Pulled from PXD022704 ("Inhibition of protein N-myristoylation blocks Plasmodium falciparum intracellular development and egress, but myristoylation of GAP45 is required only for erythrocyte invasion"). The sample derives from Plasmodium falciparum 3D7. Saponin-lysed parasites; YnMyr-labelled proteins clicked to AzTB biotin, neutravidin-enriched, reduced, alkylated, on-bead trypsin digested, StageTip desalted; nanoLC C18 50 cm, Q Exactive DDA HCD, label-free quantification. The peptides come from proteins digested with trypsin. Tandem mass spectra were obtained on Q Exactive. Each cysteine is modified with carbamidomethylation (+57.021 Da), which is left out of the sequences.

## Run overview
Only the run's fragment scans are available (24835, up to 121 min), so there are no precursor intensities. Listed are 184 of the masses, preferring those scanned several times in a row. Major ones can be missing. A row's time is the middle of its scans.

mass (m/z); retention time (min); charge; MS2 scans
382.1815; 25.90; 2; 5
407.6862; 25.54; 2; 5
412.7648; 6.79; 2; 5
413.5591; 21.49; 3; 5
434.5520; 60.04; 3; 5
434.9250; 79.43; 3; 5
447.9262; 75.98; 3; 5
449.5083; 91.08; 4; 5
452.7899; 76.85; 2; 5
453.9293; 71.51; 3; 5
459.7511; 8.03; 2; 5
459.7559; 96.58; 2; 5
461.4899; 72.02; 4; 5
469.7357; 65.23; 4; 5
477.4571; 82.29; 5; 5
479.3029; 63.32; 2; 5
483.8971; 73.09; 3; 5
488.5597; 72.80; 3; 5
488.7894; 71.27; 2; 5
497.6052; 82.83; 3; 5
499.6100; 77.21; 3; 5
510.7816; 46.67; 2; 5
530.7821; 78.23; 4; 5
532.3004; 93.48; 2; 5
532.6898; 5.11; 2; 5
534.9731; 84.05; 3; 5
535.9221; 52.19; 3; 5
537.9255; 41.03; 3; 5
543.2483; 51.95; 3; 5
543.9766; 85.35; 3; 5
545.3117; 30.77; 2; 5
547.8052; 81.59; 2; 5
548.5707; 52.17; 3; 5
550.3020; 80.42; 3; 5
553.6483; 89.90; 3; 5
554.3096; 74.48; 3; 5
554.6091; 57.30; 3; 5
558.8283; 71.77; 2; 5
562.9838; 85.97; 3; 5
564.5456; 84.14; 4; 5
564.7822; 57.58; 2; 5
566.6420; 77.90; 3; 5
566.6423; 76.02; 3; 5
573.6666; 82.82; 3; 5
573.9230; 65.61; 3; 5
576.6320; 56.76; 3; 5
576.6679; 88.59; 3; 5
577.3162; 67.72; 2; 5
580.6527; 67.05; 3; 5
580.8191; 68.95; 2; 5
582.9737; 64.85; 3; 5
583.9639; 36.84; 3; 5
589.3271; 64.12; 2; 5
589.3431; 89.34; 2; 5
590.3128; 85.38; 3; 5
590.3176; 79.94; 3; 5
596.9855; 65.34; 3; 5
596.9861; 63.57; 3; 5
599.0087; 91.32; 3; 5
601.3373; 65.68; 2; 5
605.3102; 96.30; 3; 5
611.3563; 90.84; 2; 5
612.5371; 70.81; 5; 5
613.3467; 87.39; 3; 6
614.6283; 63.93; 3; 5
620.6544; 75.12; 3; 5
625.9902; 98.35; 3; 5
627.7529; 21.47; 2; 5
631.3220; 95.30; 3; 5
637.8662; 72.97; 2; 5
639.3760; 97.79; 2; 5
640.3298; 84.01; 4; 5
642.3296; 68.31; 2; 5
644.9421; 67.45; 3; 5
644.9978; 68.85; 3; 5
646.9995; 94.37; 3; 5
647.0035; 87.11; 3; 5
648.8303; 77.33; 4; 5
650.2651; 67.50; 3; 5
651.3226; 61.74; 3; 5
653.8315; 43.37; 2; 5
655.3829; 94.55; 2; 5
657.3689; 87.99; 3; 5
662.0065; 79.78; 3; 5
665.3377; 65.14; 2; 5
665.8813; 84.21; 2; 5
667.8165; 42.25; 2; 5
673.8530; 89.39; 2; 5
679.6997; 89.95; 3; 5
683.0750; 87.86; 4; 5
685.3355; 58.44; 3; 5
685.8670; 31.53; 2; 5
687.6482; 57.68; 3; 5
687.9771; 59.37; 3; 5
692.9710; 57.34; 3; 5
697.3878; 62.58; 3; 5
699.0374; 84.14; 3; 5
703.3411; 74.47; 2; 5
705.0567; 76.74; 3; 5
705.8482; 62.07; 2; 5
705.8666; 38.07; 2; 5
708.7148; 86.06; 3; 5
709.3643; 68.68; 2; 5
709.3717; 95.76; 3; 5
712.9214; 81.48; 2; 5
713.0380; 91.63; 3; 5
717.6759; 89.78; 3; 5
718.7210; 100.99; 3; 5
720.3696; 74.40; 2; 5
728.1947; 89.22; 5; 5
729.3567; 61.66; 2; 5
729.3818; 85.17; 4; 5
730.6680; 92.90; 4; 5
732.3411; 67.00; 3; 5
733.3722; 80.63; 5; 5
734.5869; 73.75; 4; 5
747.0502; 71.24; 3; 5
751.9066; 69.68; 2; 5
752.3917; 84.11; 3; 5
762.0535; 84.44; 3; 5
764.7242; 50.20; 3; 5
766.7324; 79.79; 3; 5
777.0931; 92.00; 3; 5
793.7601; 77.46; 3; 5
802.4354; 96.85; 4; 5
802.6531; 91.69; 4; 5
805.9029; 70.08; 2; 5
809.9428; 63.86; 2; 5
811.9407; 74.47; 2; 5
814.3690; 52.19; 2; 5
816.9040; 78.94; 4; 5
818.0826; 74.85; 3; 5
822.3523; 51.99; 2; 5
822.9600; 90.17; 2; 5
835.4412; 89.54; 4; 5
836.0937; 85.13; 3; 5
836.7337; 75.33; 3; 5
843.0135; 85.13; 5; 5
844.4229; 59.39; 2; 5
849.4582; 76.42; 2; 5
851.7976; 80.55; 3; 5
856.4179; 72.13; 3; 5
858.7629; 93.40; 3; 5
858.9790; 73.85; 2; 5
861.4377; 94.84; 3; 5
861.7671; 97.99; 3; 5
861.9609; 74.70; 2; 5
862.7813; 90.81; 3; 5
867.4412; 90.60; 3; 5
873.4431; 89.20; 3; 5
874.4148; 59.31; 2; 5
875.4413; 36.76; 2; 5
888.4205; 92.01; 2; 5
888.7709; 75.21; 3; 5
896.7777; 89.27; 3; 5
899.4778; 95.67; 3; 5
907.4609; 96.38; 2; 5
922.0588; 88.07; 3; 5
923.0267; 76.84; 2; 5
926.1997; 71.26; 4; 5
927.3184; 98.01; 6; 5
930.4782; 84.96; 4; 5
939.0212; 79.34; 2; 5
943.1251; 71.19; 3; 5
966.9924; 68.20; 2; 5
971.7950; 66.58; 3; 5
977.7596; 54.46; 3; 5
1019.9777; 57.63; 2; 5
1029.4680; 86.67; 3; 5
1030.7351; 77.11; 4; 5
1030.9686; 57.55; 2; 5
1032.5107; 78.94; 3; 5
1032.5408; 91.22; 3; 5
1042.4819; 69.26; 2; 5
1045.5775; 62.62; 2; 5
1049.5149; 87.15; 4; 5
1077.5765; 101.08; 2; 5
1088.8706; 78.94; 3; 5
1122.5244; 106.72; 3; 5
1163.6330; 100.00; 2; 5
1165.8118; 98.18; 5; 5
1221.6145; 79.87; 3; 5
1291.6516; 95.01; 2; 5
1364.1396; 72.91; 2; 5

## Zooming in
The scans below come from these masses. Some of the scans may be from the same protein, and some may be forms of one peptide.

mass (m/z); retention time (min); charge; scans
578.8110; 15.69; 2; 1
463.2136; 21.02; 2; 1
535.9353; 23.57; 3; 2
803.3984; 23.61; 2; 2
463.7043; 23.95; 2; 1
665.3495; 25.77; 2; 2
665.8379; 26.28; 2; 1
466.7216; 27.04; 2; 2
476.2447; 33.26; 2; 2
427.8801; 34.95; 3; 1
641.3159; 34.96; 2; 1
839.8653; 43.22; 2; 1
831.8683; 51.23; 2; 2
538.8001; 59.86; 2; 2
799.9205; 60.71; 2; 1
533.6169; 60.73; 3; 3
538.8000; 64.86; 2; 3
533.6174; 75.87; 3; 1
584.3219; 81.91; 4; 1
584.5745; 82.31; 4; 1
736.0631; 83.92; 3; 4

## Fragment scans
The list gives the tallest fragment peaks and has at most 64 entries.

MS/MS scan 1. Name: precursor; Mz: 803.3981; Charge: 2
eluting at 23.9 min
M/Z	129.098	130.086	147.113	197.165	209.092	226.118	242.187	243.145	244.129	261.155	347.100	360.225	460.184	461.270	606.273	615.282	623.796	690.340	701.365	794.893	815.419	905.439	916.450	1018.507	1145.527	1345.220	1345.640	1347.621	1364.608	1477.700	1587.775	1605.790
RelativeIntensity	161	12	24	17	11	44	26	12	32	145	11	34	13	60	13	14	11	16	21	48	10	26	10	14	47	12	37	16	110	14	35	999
What each peak is:
147.113,y1 +K
261.155,y2 +N
360.225,y3 +V
461.270,y4 +T
690.340,y6 +ND
905.439,y8 +NT
1018.507,y9 +L
1364.608,y12 +GCE
1477.700,y13 +I
242.187,b2 +KI
701.365,b6
815.419,b7 +N
916.450,b8 +T
1145.527,b10 +ND
623.796,b11^2+ +T
1345.640,b12 +V
130.086,y1-17
243.145,y2-18
244.129,y2-17
615.282,b11-17^2+
794.893,precursor-17^2+
1605.790,precursor
347.100,internal-GCE
460.184,internal-IGCE
Call: KIGCELNTNDTVNK, near certain
Protein: Merozoite surface protein P92 (PF92, Q8ID66)

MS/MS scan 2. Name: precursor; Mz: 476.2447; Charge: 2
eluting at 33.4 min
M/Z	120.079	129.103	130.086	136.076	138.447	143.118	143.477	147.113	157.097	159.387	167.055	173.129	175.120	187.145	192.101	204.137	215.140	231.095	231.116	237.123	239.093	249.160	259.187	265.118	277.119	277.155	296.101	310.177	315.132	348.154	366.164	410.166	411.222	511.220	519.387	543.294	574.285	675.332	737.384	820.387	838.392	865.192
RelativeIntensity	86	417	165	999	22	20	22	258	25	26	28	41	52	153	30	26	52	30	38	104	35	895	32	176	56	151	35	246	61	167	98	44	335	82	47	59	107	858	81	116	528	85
What each peak is:
147.113,y1 +K
310.177,y2 +Y
411.222,y3 +T
574.285,y4 +Y
675.332,y5 +T
838.392,y6 +Y
277.155,b2 +IY
129.103,y1-18
130.086,y1-17
820.387,y6-18
249.160,a2
237.123,internal-YT-28
265.118,internal-YT
348.154,internal-TYT-18
366.164,internal-TYT
136.076,imm Y
Call: IYTYTYK, near certain
Protein: Merozoite surface protein P92 (PF92, Q8ID66)

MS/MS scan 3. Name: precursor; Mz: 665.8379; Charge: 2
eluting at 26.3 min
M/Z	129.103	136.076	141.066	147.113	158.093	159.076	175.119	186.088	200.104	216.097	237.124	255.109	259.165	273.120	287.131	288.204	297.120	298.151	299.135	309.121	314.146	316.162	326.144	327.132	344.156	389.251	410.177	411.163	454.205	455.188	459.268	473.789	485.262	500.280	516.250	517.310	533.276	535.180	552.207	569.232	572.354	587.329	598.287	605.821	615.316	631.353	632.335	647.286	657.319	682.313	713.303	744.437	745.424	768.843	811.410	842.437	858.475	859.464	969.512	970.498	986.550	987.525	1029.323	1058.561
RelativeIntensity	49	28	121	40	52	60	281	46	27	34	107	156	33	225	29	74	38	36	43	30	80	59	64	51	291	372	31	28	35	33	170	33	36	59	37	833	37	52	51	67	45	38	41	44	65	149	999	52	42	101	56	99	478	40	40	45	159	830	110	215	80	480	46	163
What each peak is:
175.119,y1 +R
288.204,y2 +I
389.251,y3 +T
517.310,y4 +Q
632.335,y5 +N[Deamidated]
745.424,y6 +L
859.464,y7 +N
987.525,y8 +Q
1058.561,y9 +A
159.076,b2 +GT
273.120,b3 +N
344.156,b4 +A
158.093,y1-17
500.280,y4-17
615.316,y5-17
842.437,y7-17
969.512,y8-18
970.498,y8-17
485.262,y8-18^2+
141.066,b2-18
255.109,b3-18
326.144,b4-18
327.132,b4-17
454.205,b5-18
455.188,b5-17
569.232,b6-17
682.313,b7-17
316.162,a4
186.088,internal-NA
200.104,internal-AQ
216.097,internal-TN
314.146,internal-NAQ
Call: GTNAQNLN[Deamidated]QTIR, near certain
Protein: Merozoite surface protein P92 (PF92, Q8ID66)

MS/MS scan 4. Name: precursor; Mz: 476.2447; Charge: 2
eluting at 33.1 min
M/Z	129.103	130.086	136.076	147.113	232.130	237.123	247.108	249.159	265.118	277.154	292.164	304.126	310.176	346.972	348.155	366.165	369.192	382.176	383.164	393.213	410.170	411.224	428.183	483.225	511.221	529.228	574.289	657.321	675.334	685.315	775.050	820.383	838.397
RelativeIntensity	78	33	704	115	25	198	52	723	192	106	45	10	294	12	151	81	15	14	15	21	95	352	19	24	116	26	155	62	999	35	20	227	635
Same precursor as scan 2 and at about the same time. Shared peaks include that scan's b2, y1, y2, y3, y4, y5 and y6.
What each peak is:
147.113,y1 +K
310.176,y2 +Y
411.224,y3 +T
574.289,y4 +Y
675.334,y5 +T
838.397,y6 +Y
277.154,b2 +IY
129.103,y1-18
130.086,y1-17
292.164,y2-18
393.213,y3-18
657.321,y5-18
820.383,y6-18
249.159,a2
237.123,internal-YT-28
247.108,internal-YT-18
265.118,internal-YT
348.155,internal-TYT-18
366.165,internal-TYT
410.170,internal-YTY-18
428.183,internal-YTY
529.228,internal-YTYT
136.076,imm Y
Call: IYTYTYK, near certain
Protein: Merozoite surface protein P92 (PF92, Q8ID66)

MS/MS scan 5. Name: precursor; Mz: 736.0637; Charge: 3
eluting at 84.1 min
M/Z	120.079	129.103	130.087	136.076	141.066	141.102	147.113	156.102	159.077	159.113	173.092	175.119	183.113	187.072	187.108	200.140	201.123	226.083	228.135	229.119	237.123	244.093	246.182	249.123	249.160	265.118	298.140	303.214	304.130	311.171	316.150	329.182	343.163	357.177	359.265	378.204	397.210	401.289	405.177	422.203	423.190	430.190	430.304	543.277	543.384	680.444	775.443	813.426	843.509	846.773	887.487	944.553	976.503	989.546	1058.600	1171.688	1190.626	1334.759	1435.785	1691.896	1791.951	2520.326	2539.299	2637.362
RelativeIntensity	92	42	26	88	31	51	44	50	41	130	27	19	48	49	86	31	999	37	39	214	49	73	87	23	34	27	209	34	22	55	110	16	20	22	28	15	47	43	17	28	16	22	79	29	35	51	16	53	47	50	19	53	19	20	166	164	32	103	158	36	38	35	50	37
What each peak is:
147.113,y1 +K
246.182,y2 +V
359.265,y3 +I
430.304,y4 +A
543.384,y5 +L
680.444,y6 +H
843.509,y7 +Y
944.553,y8 +T
1058.600,y9 +N
1171.688,y10 +L
1334.759,y11 +Y
1435.785,y12 +T
1791.951,y15 +ENL
989.546,y17^2+ +SV
229.119,b2 +DI
316.150,b3 +S
129.103,y1-18
130.087,y1-17
887.487,y15-18^2+
298.140,b3-18
397.210,b4-18
201.123,a2
159.113,internal-SV-28
187.108,internal-SV
200.140,internal-NL-28
226.083,internal-EN-18
228.135,internal-NL
237.123,internal-TY-28
244.093,internal-EN
265.118,internal-TY
311.171,internal-NLT-18
329.182,internal-NLT
343.163,internal-VEN
357.177,internal-ENL
378.204,internal-LTY
430.190,internal-SVEN
136.076,imm Y
Call: DISVENLTYLNTYHLAIVK, near certain
Protein: Merozoite surface protein P92 (PF92, Q8ID66)

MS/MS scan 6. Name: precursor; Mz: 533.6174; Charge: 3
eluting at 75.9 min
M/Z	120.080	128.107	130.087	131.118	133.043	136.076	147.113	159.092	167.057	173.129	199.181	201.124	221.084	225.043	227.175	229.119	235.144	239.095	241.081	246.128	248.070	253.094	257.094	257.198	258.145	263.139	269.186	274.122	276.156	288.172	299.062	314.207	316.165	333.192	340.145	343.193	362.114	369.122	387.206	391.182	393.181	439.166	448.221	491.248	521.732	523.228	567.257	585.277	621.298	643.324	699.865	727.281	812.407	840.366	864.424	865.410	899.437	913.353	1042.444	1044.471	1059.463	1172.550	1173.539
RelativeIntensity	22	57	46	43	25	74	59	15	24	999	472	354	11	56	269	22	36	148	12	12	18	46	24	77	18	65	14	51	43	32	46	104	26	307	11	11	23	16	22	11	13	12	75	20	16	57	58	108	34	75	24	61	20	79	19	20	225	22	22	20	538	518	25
What each peak is:
147.113,y1 +K
333.192,y2 +W
448.221,y3 +D
585.277,y4 +H
812.407,y6 +NL
899.437,y7 +S
1059.463,y8 +C
1172.550,y9 +L
643.324,y10^2+ +L
699.865,y11^2+ +I
201.124,b2 +SI
314.207,b3 +I
130.087,y1-17
316.165,y2-17
1042.444,y8-17
173.129,a2
199.181,internal-II-28
227.175,internal-II
246.128,internal-LC-28
248.070,internal-CS
253.094,internal-HD
274.122,internal-LC
362.114,internal-CSN
387.206,internal-LLC
133.043,imm C(cam)
159.092,imm W
Call: SIILLCSNLHDWK, near certain
Protein: Merozoite surface protein P92 (PF92, Q8ID66)

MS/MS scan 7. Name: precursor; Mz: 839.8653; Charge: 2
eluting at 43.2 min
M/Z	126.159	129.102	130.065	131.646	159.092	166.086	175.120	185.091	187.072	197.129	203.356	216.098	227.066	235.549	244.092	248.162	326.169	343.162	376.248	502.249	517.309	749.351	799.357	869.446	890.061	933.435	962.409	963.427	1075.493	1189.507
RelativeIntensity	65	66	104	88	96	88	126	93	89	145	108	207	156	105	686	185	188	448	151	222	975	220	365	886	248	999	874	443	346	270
What each peak is:
248.162,y2 +TK
799.357,y7
962.409,y8 +Y
1075.493,y9 +L
244.092,b2 +NE
343.162,b3 +V
129.102,y1-18
227.066,b2-17
216.098,a2
Call: NEVM[Oxidation]NLYSDEGYTK, very likely
Protein: Merozoite surface protein P92 (PF92, Q8ID66)

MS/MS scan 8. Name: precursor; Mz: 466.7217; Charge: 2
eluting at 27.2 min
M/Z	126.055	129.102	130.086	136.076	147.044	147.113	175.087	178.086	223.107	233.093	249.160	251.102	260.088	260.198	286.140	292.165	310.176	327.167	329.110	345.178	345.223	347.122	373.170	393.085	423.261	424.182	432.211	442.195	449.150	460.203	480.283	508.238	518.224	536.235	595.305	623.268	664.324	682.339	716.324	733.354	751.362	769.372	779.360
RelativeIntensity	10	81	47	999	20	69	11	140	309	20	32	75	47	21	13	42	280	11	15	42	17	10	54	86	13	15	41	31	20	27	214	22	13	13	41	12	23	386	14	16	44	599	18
What each peak is:
147.113,y1 +K
310.176,y2 +Y
423.261,y3 +L
480.283,y4 +G
595.305,y5 +D
682.339,y6 +S
769.372,y7 +S
251.102,b2 +YS
623.268,b6
129.102,y1-18
130.086,y1-17
292.165,y2-18
664.324,y6-18
751.362,y7-18
233.093,b2-18
223.107,a2
260.088,internal-SDG
286.140,internal-DGL
347.122,internal-SSDG
373.170,internal-SDGL
136.076,imm Y
Call: YSSDGLYK, near certain
Protein: Merozoite surface protein P92 (PF92, Q8ID66)

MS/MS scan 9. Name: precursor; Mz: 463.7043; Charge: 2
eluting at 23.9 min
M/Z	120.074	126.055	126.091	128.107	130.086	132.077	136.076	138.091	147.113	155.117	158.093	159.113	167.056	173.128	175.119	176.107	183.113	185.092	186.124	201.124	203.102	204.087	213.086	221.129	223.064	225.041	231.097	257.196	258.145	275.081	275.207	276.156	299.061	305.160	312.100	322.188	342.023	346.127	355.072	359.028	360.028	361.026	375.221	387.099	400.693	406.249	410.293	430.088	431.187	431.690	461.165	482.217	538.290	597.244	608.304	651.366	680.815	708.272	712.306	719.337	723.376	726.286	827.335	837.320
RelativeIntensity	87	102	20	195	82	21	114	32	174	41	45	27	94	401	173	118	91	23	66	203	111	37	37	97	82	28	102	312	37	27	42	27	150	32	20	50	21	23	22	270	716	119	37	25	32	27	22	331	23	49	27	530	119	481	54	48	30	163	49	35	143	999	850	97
What each peak is:
175.119,y1 +R
322.188,y2 +F
482.217,y3 +C
597.244,y4 +N[Deamidated]
726.286,y5 +E
827.335,y6 +T
201.124,b2 +VT
158.093,y1-17
305.160,y2-17
708.272,y5-18
183.113,b2-18
173.128,a2
203.102,internal-TE-28
213.086,internal-TE-18
231.097,internal-TE
346.127,internal-TEN[Deamidated]
Call: VTEN[Deamidated]CFR, near certain
Protein: Merozoite surface protein P92 (PF92, Q8ID66)

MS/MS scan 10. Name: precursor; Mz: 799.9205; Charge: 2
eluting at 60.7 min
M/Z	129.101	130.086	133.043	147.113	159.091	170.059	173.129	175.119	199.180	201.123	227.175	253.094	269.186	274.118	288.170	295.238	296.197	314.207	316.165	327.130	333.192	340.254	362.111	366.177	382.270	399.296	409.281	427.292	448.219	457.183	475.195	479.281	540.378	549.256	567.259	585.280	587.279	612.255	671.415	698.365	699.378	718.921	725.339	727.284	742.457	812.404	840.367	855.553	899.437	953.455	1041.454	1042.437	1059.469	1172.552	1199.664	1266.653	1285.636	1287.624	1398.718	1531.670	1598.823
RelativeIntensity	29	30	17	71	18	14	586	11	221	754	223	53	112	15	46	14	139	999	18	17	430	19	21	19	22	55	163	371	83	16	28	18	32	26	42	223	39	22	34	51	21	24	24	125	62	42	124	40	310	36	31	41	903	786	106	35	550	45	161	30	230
The same neutral mass as scan 6, at another charge, but 15 min earlier. Shared peaks include scan 6's y1, y2, y3, y4, y6, y7, y8 and y9.
What each peak is:
147.113,y1 +K
333.192,y2 +W
448.219,y3 +D
585.280,y4 +H
698.365,y5 +L
812.404,y6 +N
899.437,y7 +S
1059.469,y8 +C
1172.552,y9 +L
1285.636,y10 +L
1398.718,y11 +I
201.123,b2 +SI
314.207,b3 +I
427.292,b4 +L
540.378,b5 +L
1266.653,b11
129.101,y1-18
130.086,y1-17
316.165,y2-17
1041.454,y8-18
1042.437,y8-17
296.197,b3-18
409.281,b4-18
173.129,a2
399.296,a4
199.180,internal-II-28
227.175,internal-II
253.094,internal-HD
362.111,internal-CSN
366.177,internal-LHD
475.195,internal-LCSN
133.043,imm C(cam)
159.091,imm W
Call: SIILLCSNLHDWK, near certain
Protein: Merozoite surface protein P92 (PF92, Q8ID66)

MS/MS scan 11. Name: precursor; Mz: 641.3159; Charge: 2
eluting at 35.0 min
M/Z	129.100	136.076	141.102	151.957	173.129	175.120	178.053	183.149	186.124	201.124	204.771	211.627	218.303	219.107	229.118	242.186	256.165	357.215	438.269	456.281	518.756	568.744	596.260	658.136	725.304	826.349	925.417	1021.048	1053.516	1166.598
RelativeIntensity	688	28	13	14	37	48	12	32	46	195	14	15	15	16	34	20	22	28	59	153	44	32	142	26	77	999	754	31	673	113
What each peak is:
175.120,y1 +R
596.260,y4 +NCF
725.304,y5 +E
826.349,y6 +T
925.417,y7 +V
1053.516,y8 +K
1166.598,y9 +I
229.118,b2 +DI
357.215,b3 +K
456.281,b4 +V
438.269,b4-18
201.124,a2
242.186,internal-IK
Call: DIKVTENCFR, near certain
Protein: Merozoite surface protein P92 (PF92, Q8ID66)

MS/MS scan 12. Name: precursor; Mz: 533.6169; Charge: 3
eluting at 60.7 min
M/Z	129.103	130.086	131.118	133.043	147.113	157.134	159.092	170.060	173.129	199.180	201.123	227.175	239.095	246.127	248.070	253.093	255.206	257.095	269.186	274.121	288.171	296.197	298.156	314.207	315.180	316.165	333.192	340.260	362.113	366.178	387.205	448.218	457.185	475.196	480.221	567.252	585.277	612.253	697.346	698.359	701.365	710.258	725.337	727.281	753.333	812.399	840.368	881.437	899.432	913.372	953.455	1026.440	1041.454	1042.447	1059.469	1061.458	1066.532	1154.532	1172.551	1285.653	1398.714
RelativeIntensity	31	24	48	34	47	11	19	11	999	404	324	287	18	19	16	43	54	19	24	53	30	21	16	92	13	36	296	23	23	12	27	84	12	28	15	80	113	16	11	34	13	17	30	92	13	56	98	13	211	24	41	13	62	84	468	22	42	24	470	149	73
The same precursor as scan 6, but 15 min earlier. Shared peaks include that scan's y1, y2, y3, y4, y6, y7, y8 and y9.
What each peak is:
147.113,y1 +K
333.192,y2 +W
448.218,y3 +D
585.277,y4 +H
698.359,y5 +L
812.399,y6 +N
899.432,y7 +S
1059.469,y8 +C
1172.551,y9 +L
1398.714,y11 +IL
201.123,b2 +SI
314.207,b3 +I
129.103,y1-18
130.086,y1-17
315.180,y2-18
316.165,y2-17
1041.454,y8-18
1042.447,y8-17
1154.532,y9-18
296.197,b3-18
173.129,a2
199.180,internal-II-28
227.175,internal-II
246.127,internal-LC-28
248.070,internal-CS
253.093,internal-HD
274.121,internal-LC
340.260,internal-IIL
362.113,internal-CSN
366.178,internal-LHD
387.205,internal-LLC
475.196,internal-LCSN
480.221,internal-NLHD
133.043,imm C(cam)
159.092,imm W
Call: SIILLCSNLHDWK, near certain
Protein: Merozoite surface protein P92 (PF92, Q8ID66)

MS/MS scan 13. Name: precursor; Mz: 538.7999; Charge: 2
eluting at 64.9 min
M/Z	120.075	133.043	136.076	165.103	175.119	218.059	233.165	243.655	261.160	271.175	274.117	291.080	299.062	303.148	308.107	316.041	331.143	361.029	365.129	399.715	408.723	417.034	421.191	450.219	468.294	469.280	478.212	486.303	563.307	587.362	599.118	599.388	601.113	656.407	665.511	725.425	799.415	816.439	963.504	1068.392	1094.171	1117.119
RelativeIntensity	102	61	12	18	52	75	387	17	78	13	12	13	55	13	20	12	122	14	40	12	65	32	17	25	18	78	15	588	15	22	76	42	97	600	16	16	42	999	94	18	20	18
What each peak is:
175.119,y1 +R
486.303,y4 +PTI
243.655,y4^2+
599.388,y5 +L
656.407,y6 +G
816.439,y7 +C
408.723,y7^2+
963.504,y8 +F
261.160,b2 +LF
421.191,b3 +C
478.212,b4 +G
271.175,y2-17
468.294,y4-18
469.280,y4-17
799.415,y7-17
399.715,y7-18^2+
233.165,a2
450.219,a4
218.059,internal-CG
308.107,internal-FC
331.143,internal-CGL
365.129,internal-FCG
133.043,imm C(cam)
Call: LFCGLPTIR, near certain
Protein: Merozoite surface protein P92 (PF92, Q8ID66)

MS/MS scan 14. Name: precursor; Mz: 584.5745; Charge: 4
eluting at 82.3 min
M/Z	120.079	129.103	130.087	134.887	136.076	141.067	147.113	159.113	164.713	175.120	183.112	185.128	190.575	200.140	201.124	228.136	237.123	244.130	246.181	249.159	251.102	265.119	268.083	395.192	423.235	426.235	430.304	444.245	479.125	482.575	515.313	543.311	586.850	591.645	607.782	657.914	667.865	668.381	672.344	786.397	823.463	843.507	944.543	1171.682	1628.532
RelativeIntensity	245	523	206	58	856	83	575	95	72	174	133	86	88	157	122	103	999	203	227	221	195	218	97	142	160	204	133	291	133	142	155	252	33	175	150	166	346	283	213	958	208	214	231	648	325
What each peak is:
147.113,y1 +K
246.181,y2 +V
430.304,y4 +AI
843.507,y7 +YHL
944.543,y8 +T
1171.682,y10 +LN
667.865,y11^2+ +Y
244.130,b2 +KD
444.245,b4 +IS
543.311,b5 +V
672.344,b6 +E
786.397,b7 +N
129.103,y1-18
130.087,y1-17
823.463,y14-17^2+
426.235,b4-18
183.112,internal-IS-18
185.128,internal-LA
200.140,internal-NL-28
201.124,internal-IS
228.136,internal-NL
237.123,internal-TY-28
265.119,internal-TY
136.076,imm Y
Call: KDISVENLTYLNTYHLAIVK picked at isotope +1, near certain
Protein: Merozoite surface protein P92 (PF92, Q8ID66)

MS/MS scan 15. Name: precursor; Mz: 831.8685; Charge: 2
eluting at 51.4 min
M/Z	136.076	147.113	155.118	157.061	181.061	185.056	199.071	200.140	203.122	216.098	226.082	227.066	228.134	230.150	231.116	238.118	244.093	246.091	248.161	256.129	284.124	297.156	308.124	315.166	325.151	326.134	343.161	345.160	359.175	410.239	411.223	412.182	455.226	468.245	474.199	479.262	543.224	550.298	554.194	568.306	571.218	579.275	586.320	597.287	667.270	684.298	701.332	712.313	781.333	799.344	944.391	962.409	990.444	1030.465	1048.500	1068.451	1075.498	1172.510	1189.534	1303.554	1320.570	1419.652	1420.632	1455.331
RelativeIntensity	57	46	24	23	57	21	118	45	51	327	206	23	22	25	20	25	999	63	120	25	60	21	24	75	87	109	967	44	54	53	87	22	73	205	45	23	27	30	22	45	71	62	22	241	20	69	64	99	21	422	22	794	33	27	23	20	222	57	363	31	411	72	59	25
Relative to scan 7, the neutral mass is about 15.99 Da lighter. The peaks in common include scan 7's b2, b3, y2, y7, y8 and y9.
What each peak is:
147.113,y1 +K
248.161,y2 +T
411.223,y3 +Y
468.245,y4 +G
597.287,y5 +E
712.313,y6 +D
799.344,y7 +S
962.409,y8 +Y
1075.498,y9 +L
1189.534,y10 +N
1320.570,y11 +M
1419.652,y12 +V
244.093,b2 +NE
343.161,b3 +V
474.199,b4 +M
701.332,b6 +NL
230.150,y2-18
579.275,y5-18
781.333,y7-18
944.391,y8-18
1172.510,y10-17
1303.554,y11-17
226.082,b2-18
227.066,b2-17
325.151,b3-18
326.134,b3-17
571.218,b5-17
684.298,b6-17
216.098,a2
315.166,a3
200.140,internal-NL-28
203.122,internal-VM-28
228.134,internal-NL
231.116,internal-VM
246.091,internal-MN
345.160,internal-VMN
359.175,internal-MNL
136.076,imm Y
Call: NEVMNLYSDEGYTK, near certain
Protein: Merozoite surface protein P92 (PF92, Q8ID66)

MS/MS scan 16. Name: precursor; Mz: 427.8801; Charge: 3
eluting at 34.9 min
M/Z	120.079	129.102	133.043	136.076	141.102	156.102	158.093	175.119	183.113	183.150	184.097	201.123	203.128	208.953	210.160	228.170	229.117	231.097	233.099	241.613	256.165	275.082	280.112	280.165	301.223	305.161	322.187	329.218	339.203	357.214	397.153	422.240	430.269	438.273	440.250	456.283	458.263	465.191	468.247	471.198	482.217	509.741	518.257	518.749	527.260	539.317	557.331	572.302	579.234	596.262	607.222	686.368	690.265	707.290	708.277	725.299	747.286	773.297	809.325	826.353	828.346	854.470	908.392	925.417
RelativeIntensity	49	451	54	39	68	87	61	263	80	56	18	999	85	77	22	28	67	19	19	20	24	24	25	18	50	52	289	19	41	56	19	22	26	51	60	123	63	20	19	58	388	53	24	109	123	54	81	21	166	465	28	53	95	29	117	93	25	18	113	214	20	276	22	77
The same neutral mass as scan 11, in a different charge state and at about the same time. The peaks in common include scan 11's b2, b3, b4, y1, y4, y5, y6 and y7.
What each peak is:
175.119,y1 +R
322.187,y2 +F
482.217,y3 +C
241.613,y3^2+
596.262,y4 +N
725.299,y5 +E
826.353,y6 +T
925.417,y7 +V
527.260,y8^2+ +K
229.117,b2 +DI
357.214,b3 +K
456.283,b4 +V
557.331,b5 +T
686.368,b6 +E
158.093,y1-17
305.161,y2-17
465.191,y3-17
233.099,y3-17^2+
579.234,y4-17
707.290,y5-18
708.277,y5-17
809.325,y6-17
908.392,y7-17
518.257,y8-18^2+
518.749,y8-17^2+
339.203,b3-18
438.273,b4-18
539.317,b5-18
201.123,a2
329.218,a3
228.170,internal-KV
231.097,internal-TE
275.082,internal-NC
458.263,internal-KVTE
120.079,imm F
133.043,imm C(cam)
Call: DIKVTENCFR, near certain
Protein: Merozoite surface protein P92 (PF92, Q8ID66)

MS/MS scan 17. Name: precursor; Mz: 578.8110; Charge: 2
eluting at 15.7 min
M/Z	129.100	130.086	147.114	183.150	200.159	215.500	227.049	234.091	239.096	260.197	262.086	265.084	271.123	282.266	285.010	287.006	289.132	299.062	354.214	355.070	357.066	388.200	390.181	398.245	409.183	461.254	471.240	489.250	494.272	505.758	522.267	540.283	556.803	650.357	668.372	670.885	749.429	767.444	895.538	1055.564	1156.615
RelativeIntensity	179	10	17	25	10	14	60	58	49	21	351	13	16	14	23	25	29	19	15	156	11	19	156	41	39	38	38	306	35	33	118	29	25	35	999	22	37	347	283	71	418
What each peak is:
147.114,y1 +K
260.197,y2 +L
668.372,y6
767.444,y7 +V
895.538,y8 +K
1055.564,y9 +C
262.086,b2 +TC
390.181,b3 +K
489.250,b4 +V
505.758,b9^2+
130.086,y1-17
650.357,y6-18
749.429,y7-18
471.240,b4-18
234.091,a2
461.254,a4
1156.615,precursor
289.132,internal-CK
388.200,internal-CKV
409.183,internal-PSSH
522.267,internal-PSSHL
Call: TCKVPSSHLK, near certain
Protein: Merozoite surface protein P92 (PF92, Q8ID66)

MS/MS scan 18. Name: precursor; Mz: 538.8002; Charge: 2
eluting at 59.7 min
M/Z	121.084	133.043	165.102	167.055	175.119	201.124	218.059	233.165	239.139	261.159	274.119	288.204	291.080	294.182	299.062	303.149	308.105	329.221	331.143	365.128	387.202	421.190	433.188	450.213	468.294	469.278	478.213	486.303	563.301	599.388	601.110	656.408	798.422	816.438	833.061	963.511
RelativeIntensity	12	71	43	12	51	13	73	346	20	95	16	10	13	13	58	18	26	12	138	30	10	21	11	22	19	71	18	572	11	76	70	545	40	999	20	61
The same precursor as scan 13, but 5 min earlier. The peaks in common include that scan's b3, b4, y1, y4, y5, y6, y7 and y8.
What each peak is:
175.119,y1 +R
288.204,y2 +I
486.303,y4 +PT
599.388,y5 +L
656.408,y6 +G
816.438,y7 +C
963.511,y8 +F
261.159,b2 +LF
421.190,b3 +C
478.213,b4 +G
468.294,y4-18
469.278,y4-17
798.422,y7-18
233.165,a2
450.213,a4
218.059,internal-CG
308.105,internal-FC
331.143,internal-CGL
365.128,internal-FCG
133.043,imm C(cam)
Call: LFCGLPTIR, near certain
Protein: Merozoite surface protein P92 (PF92, Q8ID66)

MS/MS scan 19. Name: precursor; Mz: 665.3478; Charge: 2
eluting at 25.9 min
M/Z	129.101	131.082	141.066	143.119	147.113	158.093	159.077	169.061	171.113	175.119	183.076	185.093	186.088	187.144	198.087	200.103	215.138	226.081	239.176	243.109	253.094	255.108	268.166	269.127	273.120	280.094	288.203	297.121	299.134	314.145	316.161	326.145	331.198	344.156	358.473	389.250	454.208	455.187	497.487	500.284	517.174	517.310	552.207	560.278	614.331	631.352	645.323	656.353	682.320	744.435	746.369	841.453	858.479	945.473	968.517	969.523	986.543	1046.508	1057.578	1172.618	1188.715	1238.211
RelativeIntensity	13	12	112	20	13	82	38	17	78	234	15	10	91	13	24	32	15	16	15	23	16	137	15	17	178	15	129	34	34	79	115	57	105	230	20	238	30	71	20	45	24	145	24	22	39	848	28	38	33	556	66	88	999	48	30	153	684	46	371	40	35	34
Compared with scan 3, the neutral mass is about 0.98 Da lighter. Shared peaks include scan 3's b2, b3, b4, y1, y2, y3 and y4. Shifted by that mass: scan 3's y5 to 631.352, y6 to 744.435, y7 to 858.479, y8 to 986.543, y9 to 1057.578.
What each peak is:
175.119,y1 +R
288.203,y2 +I
389.250,y3 +T
517.310,y4 +Q
631.352,y5 +N
744.435,y6 +L
858.479,y7 +N
986.543,y8 +Q
1057.578,y9 +A
159.077,b2 +GT
273.120,b3 +N
344.156,b4 +A
158.093,y1-17
500.284,y4-17
614.331,y5-17
841.453,y7-17
969.523,y8-17
141.066,b2-18
255.108,b3-18
326.145,b4-18
454.208,b5-18
455.187,b5-17
682.320,b7-17
131.082,a2
316.161,a4
186.088,internal-NA
187.144,internal-TI-28
200.103,internal-AQ
215.138,internal-TI
243.109,internal-QN
314.145,internal-NAQ
Call: GTNAQNLNQTIR, near certain
Protein: Merozoite surface protein P92 (PF92, Q8ID66)

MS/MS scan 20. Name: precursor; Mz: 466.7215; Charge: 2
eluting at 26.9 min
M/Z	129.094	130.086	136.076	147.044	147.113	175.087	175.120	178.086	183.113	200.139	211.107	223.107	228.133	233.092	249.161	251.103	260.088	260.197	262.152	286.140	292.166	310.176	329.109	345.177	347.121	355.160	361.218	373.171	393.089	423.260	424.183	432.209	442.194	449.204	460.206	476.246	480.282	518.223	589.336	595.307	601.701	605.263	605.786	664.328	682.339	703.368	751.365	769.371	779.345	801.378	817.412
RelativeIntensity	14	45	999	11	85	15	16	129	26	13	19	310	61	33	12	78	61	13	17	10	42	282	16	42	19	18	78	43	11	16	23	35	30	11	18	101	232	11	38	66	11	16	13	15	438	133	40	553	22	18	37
The same precursor as scan 8 and at about the same time. Recurring here: scan 8's b2, y1, y2, y3, y4, y5, y6 and y7.
What each peak is:
147.113,y1 +K
310.176,y2 +Y
423.260,y3 +L
480.282,y4 +G
595.307,y5 +D
682.339,y6 +S
769.371,y7 +S
251.103,b2 +YS
130.086,y1-17
292.166,y2-18
664.328,y6-18
751.365,y7-18
233.092,b2-18
223.107,a2
260.088,internal-SDG
286.140,internal-DGL
347.121,internal-SSDG
373.171,internal-SDGL
449.204,internal-DGLY
136.076,imm Y
Call: YSSDGLYK, near certain
Protein: Merozoite surface protein P92 (PF92, Q8ID66)
Likely co-fragmented peptide: LNNLDVSR (2+), giving y1 175.120, b2 228.133, y2 262.152, y3 361.218, y4 476.246, y6 703.368, y7 817.412

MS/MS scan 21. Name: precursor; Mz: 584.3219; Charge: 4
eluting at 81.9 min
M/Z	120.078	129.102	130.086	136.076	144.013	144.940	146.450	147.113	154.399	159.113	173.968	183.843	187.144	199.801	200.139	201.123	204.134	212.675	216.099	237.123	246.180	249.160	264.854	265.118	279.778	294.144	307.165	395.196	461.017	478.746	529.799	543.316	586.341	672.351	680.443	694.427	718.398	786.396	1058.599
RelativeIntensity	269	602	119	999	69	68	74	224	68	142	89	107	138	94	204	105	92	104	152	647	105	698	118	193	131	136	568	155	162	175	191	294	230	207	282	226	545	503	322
Compared with scan 5, this peptide measures about 128.09 Da heavier. Recurring here: scan 5's y1, y2, y6 and y9.
What each peak is:
147.113,y1 +K
246.180,y2 +V
680.443,y6
1058.599,y9 +NTY
529.799,y9^2+
586.341,y10^2+ +L
718.398,y12^2+ +TY
543.316,b5
672.351,b6 +E
786.396,b7 +N
129.102,y1-18
130.086,y1-17
201.123,internal-IS
216.099,internal-NT
237.123,internal-TY-28
265.118,internal-TY
136.076,imm Y
Call: KDISVENLTYLNTYHLAIVK, very likely
Protein: Merozoite surface protein P92 (PF92, Q8ID66)

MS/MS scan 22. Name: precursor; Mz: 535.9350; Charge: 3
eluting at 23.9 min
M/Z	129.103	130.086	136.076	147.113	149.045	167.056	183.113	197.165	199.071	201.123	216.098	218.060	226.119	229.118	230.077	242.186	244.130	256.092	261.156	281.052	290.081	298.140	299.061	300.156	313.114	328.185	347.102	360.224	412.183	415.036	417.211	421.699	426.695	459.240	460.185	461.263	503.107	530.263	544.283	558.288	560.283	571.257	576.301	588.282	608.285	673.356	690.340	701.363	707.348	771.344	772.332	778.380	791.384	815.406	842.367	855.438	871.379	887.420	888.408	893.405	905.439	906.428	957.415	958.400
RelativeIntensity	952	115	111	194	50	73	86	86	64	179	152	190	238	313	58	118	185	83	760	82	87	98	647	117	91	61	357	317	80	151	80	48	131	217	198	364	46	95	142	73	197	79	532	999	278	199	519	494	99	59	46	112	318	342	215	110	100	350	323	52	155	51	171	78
Same neutral mass as scan 1, at another charge and at about the same time. Recurring here: that scan's b2, b6, b7, y1, y2, y3, y6 and y8.
What each peak is:
147.113,y1 +K
261.156,y2 +N
360.224,y3 +V
576.301,y5 +DT
690.340,y6 +N
791.384,y7 +T
905.439,y8 +N
242.186,b2 +KI
459.240,b4 +GC
588.282,b5 +E
701.363,b6 +L
815.406,b7 +N
129.103,y1-18
130.086,y1-17
244.130,y2-17
558.288,y5-18
887.420,y8-18
888.408,y8-17
571.257,b5-17
560.283,a5
530.263,precursor-17^3+
183.113,internal-TV-18
201.123,internal-TV
216.098,internal-NT
218.060,internal-GC
230.077,internal-ND
290.081,internal-CE
347.102,internal-GCE
460.185,internal-IGCE
Call: KIGCELNTNDTVNK, near certain
Protein: Merozoite surface protein P92 (PF92, Q8ID66)

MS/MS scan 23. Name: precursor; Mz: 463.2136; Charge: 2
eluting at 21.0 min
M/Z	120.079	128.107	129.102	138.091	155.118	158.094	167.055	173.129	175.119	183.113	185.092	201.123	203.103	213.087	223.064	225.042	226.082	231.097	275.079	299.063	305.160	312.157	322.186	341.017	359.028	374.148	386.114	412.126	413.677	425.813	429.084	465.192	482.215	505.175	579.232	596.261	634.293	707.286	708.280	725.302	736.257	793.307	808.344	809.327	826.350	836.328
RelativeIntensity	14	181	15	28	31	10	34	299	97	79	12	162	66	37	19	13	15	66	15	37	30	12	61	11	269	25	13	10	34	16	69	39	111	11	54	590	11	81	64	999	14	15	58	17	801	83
Compared with scan 9, this peptide measures about 0.98 Da lighter. Shared peaks include that scan's b2, y1, y2 and y3. Shifted by that mass: that scan's y4 to 596.261, y5 to 725.302, y6 to 826.350.
What each peak is:
175.119,y1 +R
322.186,y2 +F
482.215,y3 +C
596.261,y4 +N
725.302,y5 +E
826.350,y6 +T
413.677,y6^2+
201.123,b2 +VT
158.094,y1-17
305.160,y2-17
465.192,y3-17
579.232,y4-17
707.286,y5-18
708.280,y5-17
808.344,y6-18
809.327,y6-17
183.113,b2-18
312.157,b3-18
173.129,a2
203.103,internal-TE-28
213.087,internal-TE-18
231.097,internal-TE
275.079,internal-NC
120.079,imm F
Call: VTENCFR, near certain
Protein: Merozoite surface protein P92 (PF92, Q8ID66)

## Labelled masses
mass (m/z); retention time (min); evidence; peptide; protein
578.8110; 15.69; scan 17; TCKVPSSHLK; PF92
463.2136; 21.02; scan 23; VTENCFR; PF92
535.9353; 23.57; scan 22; KIGCELNTNDTVNK; PF92
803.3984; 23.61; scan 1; KIGCELNTNDTVNK; PF92
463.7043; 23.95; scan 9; VTEN[Deamidated]CFR; PF92
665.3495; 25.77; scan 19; GTNAQNLNQTIR; PF92
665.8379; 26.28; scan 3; GTNAQNLN[Deamidated]QTIR; PF92
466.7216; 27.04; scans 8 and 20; YSSDGLYK; PF92
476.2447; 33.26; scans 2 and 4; IYTYTYK; PF92
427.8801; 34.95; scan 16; DIKVTENCFR; PF92
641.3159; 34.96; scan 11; DIKVTENCFR; PF92
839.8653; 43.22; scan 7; NEVM[Oxidation]NLYSDEGYTK; PF92
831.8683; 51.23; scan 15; NEVMNLYSDEGYTK; PF92
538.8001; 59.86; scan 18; LFCGLPTIR; PF92
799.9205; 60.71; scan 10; SIILLCSNLHDWK; PF92
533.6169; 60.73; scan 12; SIILLCSNLHDWK; PF92
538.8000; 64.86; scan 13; LFCGLPTIR; PF92
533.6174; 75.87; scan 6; SIILLCSNLHDWK; PF92
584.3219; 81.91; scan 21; KDISVENLTYLNTYHLAIVK; PF92
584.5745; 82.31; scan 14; KDISVENLTYLNTYHLAIVK picked at isotope +1; PF92
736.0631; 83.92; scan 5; DISVENLTYLNTYHLAIVK; PF92

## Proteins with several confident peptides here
- Scans 1, 2, 3, 4, 5, 6, 7, 8, 9, 10, 11, 12, 13, 14, 15, 16, 17, 18, 19, 20, 21, 22 and 23: 12 peptides of Merozoite surface protein P92 (PF92, Q8ID66). These scans cover residues 203-216, 233-266, 269-288, 351-371, 382-399 and 408-417 of its 796 residues.